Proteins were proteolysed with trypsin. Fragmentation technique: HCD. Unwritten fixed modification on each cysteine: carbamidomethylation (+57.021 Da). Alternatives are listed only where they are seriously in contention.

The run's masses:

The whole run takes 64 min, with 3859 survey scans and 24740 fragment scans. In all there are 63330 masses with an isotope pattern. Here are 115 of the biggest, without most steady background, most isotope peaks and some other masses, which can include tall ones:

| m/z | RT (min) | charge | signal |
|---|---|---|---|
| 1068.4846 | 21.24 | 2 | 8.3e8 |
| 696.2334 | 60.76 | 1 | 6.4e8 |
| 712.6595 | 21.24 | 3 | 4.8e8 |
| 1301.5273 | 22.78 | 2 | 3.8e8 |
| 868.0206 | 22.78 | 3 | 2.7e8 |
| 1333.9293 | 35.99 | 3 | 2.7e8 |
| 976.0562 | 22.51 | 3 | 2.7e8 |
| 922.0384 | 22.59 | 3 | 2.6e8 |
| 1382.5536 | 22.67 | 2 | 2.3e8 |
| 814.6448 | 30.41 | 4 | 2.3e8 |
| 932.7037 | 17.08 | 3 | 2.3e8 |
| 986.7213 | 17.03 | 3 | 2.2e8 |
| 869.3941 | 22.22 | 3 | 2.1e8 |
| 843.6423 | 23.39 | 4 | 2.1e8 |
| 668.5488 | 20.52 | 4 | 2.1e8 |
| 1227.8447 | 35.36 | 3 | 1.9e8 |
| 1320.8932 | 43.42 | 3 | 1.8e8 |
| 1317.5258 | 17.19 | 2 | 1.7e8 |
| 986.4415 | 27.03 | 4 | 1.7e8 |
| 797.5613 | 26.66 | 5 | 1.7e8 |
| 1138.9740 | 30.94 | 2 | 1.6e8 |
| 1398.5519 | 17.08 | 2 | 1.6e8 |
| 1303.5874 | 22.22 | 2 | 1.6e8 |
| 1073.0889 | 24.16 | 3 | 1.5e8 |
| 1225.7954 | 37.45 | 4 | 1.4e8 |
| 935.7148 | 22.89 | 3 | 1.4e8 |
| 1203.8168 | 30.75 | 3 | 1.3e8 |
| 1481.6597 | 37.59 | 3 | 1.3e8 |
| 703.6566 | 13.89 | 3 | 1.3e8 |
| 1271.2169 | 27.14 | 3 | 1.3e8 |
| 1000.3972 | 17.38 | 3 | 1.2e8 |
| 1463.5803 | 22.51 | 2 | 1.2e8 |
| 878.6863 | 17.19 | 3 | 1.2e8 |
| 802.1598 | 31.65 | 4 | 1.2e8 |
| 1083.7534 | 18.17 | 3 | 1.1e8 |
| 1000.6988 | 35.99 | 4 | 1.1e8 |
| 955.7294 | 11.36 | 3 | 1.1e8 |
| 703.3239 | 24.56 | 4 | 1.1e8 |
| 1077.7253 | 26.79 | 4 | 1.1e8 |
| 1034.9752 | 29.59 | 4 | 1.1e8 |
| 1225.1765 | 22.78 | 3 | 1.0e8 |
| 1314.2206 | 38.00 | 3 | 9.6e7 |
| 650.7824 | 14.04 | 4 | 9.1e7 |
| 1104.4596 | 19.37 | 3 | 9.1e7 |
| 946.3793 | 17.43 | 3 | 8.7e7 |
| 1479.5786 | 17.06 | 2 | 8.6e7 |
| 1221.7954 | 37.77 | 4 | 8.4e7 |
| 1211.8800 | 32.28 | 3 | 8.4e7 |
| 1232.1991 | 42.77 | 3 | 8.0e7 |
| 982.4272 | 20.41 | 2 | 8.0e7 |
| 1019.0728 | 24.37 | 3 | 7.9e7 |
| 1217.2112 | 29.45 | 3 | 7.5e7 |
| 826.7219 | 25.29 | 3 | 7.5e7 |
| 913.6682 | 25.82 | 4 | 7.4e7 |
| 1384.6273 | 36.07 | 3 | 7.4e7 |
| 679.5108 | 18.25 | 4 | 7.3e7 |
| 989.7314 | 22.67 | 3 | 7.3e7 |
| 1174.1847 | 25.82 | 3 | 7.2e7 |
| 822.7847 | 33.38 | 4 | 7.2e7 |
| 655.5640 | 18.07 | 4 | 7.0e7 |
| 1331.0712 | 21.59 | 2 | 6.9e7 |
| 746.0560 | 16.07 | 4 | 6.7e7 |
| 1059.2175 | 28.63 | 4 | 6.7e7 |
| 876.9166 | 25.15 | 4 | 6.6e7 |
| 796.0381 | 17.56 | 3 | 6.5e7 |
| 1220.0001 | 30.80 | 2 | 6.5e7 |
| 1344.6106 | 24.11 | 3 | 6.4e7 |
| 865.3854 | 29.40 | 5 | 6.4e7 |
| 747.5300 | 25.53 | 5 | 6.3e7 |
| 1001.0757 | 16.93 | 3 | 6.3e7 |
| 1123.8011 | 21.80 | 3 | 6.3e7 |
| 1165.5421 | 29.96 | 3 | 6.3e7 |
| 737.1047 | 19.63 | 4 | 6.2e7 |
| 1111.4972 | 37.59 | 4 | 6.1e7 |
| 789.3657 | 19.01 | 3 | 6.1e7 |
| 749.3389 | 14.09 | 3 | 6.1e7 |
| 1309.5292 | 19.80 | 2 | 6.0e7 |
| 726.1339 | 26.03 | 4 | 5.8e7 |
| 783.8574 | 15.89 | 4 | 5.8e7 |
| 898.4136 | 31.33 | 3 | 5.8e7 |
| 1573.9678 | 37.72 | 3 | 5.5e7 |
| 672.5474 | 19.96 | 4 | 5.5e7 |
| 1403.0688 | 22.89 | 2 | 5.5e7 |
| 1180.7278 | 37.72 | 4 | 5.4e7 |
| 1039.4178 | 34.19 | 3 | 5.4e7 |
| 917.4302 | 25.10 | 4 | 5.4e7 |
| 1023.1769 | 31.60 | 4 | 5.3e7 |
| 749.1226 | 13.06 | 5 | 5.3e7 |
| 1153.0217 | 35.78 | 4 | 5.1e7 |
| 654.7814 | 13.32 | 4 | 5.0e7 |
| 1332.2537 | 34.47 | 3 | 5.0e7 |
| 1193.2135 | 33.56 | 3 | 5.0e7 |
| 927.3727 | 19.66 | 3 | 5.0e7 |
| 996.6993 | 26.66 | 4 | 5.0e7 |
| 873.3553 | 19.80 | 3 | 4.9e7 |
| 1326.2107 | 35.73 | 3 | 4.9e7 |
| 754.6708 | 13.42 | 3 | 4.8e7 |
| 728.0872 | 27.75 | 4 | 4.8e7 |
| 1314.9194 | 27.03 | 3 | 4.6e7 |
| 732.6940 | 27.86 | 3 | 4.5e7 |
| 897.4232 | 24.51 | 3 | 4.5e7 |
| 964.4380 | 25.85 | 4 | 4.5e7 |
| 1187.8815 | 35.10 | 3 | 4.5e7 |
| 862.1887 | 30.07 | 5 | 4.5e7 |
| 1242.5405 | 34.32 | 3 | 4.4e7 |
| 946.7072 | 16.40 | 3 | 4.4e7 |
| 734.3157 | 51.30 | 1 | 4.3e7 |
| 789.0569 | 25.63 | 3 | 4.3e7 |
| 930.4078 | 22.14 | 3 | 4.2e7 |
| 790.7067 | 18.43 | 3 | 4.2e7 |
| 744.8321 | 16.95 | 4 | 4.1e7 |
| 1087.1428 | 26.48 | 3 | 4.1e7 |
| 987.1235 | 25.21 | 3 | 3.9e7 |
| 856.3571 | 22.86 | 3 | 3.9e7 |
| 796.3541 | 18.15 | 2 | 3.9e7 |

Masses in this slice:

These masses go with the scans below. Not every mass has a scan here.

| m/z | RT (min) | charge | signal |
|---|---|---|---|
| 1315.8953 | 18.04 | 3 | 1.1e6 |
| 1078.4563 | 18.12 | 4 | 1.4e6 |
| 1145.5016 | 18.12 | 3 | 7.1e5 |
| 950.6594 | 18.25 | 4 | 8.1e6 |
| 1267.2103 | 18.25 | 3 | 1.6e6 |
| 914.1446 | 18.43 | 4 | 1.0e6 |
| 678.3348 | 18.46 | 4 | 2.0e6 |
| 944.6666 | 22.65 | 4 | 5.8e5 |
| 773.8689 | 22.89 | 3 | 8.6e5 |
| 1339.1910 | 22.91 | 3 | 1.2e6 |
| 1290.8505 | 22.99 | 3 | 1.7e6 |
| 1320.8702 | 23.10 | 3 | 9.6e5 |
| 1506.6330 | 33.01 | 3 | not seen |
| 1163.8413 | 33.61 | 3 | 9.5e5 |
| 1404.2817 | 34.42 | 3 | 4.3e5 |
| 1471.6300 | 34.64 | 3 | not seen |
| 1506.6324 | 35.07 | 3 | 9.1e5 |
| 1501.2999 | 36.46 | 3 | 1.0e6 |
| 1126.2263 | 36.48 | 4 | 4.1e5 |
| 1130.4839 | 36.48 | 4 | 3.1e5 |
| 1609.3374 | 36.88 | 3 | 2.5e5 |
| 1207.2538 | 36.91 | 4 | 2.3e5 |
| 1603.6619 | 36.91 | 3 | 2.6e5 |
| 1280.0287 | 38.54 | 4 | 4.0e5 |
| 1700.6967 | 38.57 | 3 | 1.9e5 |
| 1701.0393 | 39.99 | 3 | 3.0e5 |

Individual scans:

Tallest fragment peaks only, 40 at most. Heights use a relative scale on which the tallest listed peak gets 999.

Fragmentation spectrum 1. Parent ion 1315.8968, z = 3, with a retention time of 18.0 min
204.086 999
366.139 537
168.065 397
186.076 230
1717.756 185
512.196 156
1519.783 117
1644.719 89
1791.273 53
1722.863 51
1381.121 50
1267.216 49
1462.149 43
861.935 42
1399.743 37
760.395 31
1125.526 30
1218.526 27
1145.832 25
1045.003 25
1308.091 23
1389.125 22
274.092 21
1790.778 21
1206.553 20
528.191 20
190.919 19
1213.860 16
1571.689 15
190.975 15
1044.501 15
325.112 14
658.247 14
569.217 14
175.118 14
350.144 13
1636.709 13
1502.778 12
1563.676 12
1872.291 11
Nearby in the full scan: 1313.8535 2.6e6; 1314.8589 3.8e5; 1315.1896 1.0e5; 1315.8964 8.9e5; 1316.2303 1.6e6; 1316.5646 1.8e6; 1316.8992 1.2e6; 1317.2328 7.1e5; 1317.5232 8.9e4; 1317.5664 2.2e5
Sequence: unassigned

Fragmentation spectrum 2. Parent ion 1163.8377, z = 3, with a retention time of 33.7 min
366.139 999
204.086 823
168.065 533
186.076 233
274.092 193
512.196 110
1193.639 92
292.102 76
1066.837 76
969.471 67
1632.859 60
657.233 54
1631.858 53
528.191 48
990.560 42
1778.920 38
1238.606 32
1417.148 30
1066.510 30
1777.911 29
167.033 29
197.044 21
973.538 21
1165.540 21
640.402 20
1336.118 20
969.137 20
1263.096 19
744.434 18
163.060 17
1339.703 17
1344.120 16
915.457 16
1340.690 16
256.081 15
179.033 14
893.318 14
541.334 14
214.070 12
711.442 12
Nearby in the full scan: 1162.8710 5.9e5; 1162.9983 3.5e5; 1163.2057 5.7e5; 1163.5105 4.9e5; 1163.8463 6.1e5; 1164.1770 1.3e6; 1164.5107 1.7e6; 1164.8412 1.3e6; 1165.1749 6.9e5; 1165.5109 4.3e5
Sequence: unknown

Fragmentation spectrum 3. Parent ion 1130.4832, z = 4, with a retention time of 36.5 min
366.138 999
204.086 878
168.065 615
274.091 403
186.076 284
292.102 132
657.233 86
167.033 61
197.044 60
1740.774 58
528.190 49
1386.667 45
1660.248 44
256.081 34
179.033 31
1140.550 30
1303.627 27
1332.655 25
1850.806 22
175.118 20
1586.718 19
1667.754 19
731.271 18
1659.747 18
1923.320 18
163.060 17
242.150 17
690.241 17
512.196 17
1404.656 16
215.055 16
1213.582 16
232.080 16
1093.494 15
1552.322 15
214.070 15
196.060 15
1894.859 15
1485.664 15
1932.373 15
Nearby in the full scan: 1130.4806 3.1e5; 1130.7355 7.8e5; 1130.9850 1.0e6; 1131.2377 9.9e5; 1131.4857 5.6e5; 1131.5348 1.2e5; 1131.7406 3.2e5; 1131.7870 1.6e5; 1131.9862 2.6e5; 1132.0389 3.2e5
Sequence: no reliable match

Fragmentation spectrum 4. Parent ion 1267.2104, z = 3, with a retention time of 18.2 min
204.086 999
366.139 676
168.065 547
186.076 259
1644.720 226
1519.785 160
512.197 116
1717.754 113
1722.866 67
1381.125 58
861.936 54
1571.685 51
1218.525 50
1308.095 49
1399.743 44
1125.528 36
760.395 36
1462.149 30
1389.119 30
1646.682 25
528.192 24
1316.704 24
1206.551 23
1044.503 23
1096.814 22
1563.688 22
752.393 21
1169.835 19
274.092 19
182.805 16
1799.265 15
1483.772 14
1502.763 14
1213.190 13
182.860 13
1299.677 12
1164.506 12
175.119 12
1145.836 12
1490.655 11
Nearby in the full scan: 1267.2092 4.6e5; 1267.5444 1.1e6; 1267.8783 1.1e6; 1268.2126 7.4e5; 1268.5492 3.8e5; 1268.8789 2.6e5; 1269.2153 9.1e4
Sequence: no confident match

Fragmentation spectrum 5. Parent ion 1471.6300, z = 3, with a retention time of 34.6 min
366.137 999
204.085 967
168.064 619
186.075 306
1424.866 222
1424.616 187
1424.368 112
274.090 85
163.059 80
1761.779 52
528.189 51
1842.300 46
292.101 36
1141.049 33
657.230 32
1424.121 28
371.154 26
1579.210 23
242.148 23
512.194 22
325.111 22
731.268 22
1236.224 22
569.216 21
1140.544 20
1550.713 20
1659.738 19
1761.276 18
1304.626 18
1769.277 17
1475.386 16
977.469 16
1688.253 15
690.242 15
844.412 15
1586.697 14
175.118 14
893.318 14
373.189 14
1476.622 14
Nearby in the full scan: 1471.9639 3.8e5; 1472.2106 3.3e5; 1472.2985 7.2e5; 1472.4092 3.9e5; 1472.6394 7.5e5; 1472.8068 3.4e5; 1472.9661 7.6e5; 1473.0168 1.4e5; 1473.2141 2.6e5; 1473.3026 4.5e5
Sequence: no confident match

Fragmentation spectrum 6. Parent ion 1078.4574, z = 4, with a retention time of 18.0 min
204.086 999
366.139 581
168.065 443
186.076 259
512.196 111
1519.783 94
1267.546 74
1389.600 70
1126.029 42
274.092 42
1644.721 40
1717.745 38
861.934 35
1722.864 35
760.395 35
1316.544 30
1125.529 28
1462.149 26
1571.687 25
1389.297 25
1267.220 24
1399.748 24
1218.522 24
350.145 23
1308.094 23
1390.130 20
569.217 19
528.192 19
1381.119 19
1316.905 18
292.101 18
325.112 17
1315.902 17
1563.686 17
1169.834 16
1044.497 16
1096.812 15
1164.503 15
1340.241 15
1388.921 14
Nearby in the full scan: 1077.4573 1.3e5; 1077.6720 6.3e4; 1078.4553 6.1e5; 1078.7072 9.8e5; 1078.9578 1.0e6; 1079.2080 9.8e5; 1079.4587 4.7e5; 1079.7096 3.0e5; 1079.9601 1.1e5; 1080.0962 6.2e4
Sequence: not identified

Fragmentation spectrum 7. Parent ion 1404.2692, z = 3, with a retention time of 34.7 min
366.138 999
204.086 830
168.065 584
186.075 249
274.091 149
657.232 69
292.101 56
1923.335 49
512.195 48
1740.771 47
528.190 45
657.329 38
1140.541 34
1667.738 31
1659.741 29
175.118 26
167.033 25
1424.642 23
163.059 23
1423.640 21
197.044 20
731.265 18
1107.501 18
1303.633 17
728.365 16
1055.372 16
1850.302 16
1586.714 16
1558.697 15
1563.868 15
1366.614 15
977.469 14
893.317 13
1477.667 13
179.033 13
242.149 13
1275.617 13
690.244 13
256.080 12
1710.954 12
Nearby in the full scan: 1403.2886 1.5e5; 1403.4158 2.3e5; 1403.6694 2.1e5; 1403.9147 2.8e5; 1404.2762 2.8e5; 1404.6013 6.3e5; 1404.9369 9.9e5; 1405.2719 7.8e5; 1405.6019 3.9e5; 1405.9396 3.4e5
Sequence: no reliable match

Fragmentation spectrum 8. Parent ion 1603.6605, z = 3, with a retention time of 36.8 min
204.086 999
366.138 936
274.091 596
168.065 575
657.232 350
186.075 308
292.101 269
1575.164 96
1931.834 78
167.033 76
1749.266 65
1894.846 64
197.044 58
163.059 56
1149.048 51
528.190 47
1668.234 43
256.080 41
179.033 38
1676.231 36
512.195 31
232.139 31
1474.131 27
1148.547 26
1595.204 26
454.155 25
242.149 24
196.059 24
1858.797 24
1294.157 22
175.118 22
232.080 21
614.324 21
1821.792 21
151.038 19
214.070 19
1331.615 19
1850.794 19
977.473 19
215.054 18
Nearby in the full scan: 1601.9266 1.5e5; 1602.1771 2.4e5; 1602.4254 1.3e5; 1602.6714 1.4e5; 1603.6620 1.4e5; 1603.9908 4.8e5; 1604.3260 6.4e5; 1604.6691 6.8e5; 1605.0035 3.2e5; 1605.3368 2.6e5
Sequence: no peptide assigned

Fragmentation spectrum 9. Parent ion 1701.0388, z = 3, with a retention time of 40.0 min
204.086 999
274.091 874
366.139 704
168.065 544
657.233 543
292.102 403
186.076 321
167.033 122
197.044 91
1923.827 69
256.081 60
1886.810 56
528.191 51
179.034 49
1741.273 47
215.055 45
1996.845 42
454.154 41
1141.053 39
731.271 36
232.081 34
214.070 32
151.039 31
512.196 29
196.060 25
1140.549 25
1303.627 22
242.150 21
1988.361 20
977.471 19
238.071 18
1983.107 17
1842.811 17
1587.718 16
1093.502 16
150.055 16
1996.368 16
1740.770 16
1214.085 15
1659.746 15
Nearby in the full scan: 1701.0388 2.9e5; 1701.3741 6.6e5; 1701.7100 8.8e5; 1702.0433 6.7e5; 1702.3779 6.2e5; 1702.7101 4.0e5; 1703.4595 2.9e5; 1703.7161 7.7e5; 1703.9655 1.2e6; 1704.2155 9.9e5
Sequence: not identified

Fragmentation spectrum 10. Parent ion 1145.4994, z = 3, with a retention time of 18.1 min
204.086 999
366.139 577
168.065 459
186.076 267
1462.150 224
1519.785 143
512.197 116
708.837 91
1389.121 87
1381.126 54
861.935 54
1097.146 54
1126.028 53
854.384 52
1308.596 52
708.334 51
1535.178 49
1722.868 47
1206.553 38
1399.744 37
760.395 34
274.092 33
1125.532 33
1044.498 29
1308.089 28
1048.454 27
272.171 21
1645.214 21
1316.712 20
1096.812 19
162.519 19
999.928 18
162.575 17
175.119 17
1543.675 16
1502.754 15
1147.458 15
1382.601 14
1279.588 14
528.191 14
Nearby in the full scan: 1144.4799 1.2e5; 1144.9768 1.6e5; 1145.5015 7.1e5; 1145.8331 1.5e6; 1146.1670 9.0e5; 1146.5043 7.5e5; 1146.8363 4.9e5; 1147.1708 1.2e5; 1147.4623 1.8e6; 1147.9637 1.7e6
Sequence: no peptide assigned

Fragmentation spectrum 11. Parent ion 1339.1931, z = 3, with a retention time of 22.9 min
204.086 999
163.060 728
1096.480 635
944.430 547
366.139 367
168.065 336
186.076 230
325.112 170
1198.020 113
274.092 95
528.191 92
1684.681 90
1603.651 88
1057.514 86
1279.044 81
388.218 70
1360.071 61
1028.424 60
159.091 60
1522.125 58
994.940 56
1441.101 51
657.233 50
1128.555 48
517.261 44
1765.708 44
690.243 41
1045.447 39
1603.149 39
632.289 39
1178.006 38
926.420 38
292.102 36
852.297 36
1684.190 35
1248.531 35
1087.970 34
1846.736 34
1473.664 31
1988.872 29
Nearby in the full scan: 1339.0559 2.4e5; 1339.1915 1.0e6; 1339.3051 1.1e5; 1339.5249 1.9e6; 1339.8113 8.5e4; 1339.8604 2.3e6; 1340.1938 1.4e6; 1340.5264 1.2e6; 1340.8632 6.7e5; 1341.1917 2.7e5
Sequence: WNNTGCQALPSQDEGPSK with an N-glycan of about 2027 Da, composition not settled, probable, 90%
Peaks accounted for: 159.091 imm W; 168.065 oxonium HexNAc-2H2O; 186.076 oxonium HexNAc-H2O; 204.086 oxonium HexNAc; 366.139 oxonium HexHexNAc; 388.218 y4; 517.261 y5; 528.191 oxonium Hex2HexNAc; 632.289 y6; 926.420 y9-H2O; 944.430 y9; 994.940 Y0 2+; 1028.424 b9-NH3; 1045.447 b9; 1057.514 y10; 1096.480 Y1 2+; 1128.555 y11; 1198.020 Y2 2+; 1279.044 Y3 2+; 1360.071 Y4 2+; 1441.101 Y5 2+; 1473.664 y14; 1988.872 Y0

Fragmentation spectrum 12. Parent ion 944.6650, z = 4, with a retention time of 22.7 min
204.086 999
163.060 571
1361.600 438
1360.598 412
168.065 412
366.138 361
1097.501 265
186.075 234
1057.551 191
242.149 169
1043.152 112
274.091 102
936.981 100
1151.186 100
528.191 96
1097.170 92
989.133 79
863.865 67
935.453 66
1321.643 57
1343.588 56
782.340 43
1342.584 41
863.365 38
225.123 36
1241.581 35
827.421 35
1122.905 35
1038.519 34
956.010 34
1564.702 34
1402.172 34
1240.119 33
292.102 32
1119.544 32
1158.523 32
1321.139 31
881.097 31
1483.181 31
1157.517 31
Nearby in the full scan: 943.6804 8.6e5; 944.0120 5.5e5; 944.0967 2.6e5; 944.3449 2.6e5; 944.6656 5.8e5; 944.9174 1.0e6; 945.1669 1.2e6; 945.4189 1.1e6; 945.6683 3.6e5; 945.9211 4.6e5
Sequence: no confident match

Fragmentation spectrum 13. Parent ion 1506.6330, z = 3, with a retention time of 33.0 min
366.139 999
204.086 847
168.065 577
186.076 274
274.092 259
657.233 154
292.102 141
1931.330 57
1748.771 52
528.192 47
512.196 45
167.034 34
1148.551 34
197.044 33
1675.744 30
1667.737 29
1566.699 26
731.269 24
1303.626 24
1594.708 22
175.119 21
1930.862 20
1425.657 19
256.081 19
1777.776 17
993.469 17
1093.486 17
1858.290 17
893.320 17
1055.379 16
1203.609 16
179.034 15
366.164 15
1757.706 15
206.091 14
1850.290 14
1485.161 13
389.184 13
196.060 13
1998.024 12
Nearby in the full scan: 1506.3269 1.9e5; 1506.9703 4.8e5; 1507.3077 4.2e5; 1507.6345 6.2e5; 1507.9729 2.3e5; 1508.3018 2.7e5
Sequence: none found

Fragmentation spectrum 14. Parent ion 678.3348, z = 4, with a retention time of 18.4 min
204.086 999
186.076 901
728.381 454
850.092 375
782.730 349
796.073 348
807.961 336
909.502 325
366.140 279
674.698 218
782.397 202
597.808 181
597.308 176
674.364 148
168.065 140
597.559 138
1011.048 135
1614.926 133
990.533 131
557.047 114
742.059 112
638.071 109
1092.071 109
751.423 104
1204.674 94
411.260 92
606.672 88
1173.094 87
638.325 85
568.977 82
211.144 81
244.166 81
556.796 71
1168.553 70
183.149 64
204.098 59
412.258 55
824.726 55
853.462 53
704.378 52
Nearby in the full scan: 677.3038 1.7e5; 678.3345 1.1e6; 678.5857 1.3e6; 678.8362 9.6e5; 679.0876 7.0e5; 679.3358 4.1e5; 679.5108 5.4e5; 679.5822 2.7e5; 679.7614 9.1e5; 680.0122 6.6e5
Sequence: none found

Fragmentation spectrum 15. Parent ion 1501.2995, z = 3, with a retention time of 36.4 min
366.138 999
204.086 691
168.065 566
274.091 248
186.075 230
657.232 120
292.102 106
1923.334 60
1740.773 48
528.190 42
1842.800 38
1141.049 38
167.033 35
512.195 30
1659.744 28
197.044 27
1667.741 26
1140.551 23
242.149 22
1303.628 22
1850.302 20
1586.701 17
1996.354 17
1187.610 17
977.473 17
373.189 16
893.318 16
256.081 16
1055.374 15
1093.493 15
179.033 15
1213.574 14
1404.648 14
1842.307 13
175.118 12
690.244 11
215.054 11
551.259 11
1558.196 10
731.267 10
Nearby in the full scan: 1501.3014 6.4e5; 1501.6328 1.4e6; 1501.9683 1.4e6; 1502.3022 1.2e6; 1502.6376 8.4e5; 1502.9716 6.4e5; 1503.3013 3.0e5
Sequence: IQMLSFAGEPLPQN(+2424.87)SSMAR, probable, 90%
Peaks accounted for: 168.065 oxonium HexNAc-2H2O; 175.118 y1; 186.075 oxonium HexNAc-H2O; 204.086 oxonium HexNAc; 242.149 b2; 274.091 oxonium NeuAc-H2O; 292.102 oxonium NeuAc; 366.138 oxonium HexHexNAc; 373.189 b3; 512.195 oxonium HexHexNAcFuc; 528.190 oxonium Hex2HexNAc; 551.259 y5; 657.232 oxonium HexHexNAcNeuAc; 977.473 b9; 1140.551 Y1 2+; 1141.049 Y1 2+ isotope; 1187.610 b11; 1213.574 Y1+Fuc 2+

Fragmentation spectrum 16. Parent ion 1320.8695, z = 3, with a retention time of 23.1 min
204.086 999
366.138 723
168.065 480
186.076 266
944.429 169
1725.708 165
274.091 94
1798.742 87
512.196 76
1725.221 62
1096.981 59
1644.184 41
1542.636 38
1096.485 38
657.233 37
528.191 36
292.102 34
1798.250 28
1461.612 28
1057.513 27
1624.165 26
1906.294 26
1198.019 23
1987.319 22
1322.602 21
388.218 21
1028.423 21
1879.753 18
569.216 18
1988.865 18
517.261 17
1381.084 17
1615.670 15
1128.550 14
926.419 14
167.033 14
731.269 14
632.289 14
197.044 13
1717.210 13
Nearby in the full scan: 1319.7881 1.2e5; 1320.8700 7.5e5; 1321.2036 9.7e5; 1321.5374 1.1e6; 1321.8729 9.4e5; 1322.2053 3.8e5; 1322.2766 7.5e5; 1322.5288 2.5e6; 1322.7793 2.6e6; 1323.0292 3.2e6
Sequence: WNNTGCQALPSQDEGPSK, glycosylated (about 1972 Da of glycan, composition uncertain), probable, 90%
Peaks accounted for: 168.065 oxonium HexNAc-2H2O; 186.076 oxonium HexNAc-H2O; 204.086 oxonium HexNAc; 366.138 oxonium HexHexNAc; 388.218 y4; 512.196 oxonium HexHexNAcFuc; 517.261 y5; 528.191 oxonium Hex2HexNAc; 632.289 y6; 926.419 y9-H2O; 944.429 y9; 1028.423 b9-NH3; 1057.513 y10; 1096.485 Y1 2+; 1096.981 Y1 2+ isotope; 1128.550 y11; 1198.019 Y2 2+; 1988.865 Y0

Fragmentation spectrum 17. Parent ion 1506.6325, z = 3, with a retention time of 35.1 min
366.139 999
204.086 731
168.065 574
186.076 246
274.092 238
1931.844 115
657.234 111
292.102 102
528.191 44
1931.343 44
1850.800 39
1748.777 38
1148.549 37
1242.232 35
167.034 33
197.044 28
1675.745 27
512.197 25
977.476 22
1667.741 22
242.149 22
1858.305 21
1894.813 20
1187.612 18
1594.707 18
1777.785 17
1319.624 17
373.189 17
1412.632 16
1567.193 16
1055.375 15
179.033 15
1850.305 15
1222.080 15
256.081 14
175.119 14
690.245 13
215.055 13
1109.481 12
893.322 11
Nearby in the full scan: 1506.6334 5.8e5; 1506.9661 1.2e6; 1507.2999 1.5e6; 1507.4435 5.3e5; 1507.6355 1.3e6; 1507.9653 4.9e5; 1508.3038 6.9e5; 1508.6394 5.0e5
Sequence: no confident match

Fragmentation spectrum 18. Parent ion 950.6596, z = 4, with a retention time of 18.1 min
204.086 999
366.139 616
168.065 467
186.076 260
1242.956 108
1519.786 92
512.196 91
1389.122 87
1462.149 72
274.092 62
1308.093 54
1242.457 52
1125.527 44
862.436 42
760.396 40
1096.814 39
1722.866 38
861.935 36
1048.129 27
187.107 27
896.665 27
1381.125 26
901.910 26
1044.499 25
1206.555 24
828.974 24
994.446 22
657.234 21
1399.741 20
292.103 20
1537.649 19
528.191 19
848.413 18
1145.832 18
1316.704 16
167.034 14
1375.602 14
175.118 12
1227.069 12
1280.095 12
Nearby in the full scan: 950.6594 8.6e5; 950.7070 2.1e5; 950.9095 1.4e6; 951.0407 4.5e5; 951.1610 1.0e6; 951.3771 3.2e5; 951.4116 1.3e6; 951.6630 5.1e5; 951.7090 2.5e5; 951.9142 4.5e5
Sequence: no reliable match

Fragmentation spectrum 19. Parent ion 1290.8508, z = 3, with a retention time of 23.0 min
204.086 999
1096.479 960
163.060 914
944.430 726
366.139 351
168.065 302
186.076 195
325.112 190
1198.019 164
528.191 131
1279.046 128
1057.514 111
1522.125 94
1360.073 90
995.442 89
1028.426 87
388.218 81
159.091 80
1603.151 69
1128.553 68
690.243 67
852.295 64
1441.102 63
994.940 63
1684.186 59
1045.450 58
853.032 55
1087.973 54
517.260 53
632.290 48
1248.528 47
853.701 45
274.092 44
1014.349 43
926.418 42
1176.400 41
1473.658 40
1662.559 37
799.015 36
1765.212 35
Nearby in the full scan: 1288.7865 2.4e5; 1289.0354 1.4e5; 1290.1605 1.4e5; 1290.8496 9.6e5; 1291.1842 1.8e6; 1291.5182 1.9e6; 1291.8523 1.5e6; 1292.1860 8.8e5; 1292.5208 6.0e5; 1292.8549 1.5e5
Sequence: WNNTGCQALPSQDEGPSK, glycosylated (about 1882 Da of glycan, composition uncertain), probable, 90%
Peaks accounted for: 159.091 imm W; 168.065 oxonium HexNAc-2H2O; 186.076 oxonium HexNAc-H2O; 204.086 oxonium HexNAc; 274.092 oxonium NeuAc-H2O; 366.139 oxonium HexHexNAc; 388.218 y4; 517.260 y5; 528.191 oxonium Hex2HexNAc; 632.290 y6; 799.015 Y2 3+; 853.032 Y3 3+; 926.418 y9-H2O; 944.430 y9; 994.940 Y0 2+; 995.442 Y0 2+ isotope; 1028.426 b9-NH3; 1045.450 b9; 1057.514 y10; 1096.479 Y1 2+; 1128.553 y11; 1198.019 Y2 2+; 1279.046 Y3 2+; 1360.073 Y4 2+; 1441.102 Y5 2+; 1473.658 y14

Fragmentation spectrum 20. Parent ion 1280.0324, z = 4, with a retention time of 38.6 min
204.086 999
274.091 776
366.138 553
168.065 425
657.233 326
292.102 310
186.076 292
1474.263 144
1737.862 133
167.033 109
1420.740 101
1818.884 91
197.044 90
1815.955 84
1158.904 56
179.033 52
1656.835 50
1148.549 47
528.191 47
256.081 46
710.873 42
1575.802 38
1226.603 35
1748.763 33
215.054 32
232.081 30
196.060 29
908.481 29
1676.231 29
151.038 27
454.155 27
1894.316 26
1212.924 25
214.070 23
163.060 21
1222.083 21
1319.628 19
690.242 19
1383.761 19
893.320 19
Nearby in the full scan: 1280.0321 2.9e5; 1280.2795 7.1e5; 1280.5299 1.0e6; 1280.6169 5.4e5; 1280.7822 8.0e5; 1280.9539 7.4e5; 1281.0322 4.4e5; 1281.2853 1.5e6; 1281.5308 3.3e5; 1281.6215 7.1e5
Sequence: unidentified

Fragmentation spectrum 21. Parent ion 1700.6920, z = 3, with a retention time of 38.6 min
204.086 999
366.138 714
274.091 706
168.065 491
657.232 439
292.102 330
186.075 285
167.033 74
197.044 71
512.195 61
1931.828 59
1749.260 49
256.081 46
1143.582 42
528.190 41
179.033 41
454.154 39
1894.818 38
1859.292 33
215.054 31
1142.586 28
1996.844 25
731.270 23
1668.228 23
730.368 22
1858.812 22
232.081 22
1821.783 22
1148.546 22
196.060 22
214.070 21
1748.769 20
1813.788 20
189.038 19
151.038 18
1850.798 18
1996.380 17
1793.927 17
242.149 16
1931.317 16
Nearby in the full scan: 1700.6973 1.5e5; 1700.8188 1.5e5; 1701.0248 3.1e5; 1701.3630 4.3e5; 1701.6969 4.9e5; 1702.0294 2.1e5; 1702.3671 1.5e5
Sequence: no reliable match

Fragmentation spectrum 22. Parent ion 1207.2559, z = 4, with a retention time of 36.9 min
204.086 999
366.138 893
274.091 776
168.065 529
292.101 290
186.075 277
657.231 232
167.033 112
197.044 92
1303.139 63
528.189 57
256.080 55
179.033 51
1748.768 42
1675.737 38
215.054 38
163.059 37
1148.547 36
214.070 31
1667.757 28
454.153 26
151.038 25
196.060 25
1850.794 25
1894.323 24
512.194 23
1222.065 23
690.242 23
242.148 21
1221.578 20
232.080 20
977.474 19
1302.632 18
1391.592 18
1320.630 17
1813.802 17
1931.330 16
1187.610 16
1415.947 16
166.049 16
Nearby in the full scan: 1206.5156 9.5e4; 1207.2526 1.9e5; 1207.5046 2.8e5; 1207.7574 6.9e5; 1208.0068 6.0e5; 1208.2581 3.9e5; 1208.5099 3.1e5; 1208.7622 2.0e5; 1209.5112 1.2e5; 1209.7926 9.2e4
Sequence: IQMLSFAGEPLPQNSSM(+15.99)AR carrying about 2733 Da of N-glycan of unsettled composition, probable, 90%
Peaks accounted for: 168.065 oxonium HexNAc-2H2O; 186.075 oxonium HexNAc-H2O; 204.086 oxonium HexNAc; 242.148 b2; 274.091 oxonium NeuAc-H2O; 292.101 oxonium NeuAc; 366.138 oxonium HexHexNAc; 512.194 oxonium HexHexNAcFuc; 528.189 oxonium Hex2HexNAc; 657.231 oxonium HexHexNAcNeuAc; 977.474 b9; 1148.547 Y1 2+; 1187.610 b11; 1221.578 Y1+Fuc 2+; 1302.632 y12

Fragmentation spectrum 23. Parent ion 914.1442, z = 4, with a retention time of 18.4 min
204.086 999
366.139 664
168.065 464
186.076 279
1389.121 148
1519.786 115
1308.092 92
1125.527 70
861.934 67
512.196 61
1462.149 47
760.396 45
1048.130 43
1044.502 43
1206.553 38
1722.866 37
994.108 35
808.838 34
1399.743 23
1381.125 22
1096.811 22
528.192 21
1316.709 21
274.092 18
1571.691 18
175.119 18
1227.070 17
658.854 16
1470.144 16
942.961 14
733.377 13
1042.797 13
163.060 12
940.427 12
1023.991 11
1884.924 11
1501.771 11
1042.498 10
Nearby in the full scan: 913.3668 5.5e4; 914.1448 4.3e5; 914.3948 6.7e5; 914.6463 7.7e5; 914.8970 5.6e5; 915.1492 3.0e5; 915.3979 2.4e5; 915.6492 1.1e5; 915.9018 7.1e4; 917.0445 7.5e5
Sequence: no confident match

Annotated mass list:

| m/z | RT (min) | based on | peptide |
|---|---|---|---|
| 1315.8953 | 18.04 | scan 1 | no label |
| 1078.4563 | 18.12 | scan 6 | no label |
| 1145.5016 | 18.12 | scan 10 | no label |
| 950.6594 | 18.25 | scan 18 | no label |
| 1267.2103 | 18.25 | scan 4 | no label |
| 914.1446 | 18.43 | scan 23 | no label |
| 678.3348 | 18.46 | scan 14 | no label |
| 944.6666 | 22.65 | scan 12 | no label |
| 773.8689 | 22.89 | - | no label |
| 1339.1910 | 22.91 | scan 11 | WNNTGCQALPSQDEGPSK plus an N-glycan near 2027 Da; its composition is open |
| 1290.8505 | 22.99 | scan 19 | WNNTGCQALPSQDEGPSK plus an N-glycan near 1882 Da; its composition is open |
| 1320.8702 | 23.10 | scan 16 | WNNTGCQALPSQDEGPSK, glycosylated (about 1972 Da of glycan, composition uncertain) |
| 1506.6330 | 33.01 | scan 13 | no label |
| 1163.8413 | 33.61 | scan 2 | no label |
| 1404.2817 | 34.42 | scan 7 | no label |
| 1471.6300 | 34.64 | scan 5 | no label |
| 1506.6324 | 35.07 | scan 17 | no label |
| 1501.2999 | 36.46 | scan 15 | IQMLSFAGEPLPQN(+2424.87)SSMAR |
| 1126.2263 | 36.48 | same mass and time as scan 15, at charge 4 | IQMLSFAGEPLPQN(+2424.87)SSMAR |
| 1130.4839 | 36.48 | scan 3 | no label |
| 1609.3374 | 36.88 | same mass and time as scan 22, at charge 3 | IQMLSFAGEPLPQNSSM(+15.99)AR with an N-glycan of about 2733 Da, composition not settled |
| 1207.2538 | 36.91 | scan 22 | IQMLSFAGEPLPQNSSM(+15.99)AR plus an N-glycan near 2733 Da; its composition is open |
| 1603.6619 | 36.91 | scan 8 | no label |
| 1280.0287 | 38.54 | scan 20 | no label |
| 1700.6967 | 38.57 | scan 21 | no label |
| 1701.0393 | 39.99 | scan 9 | no label |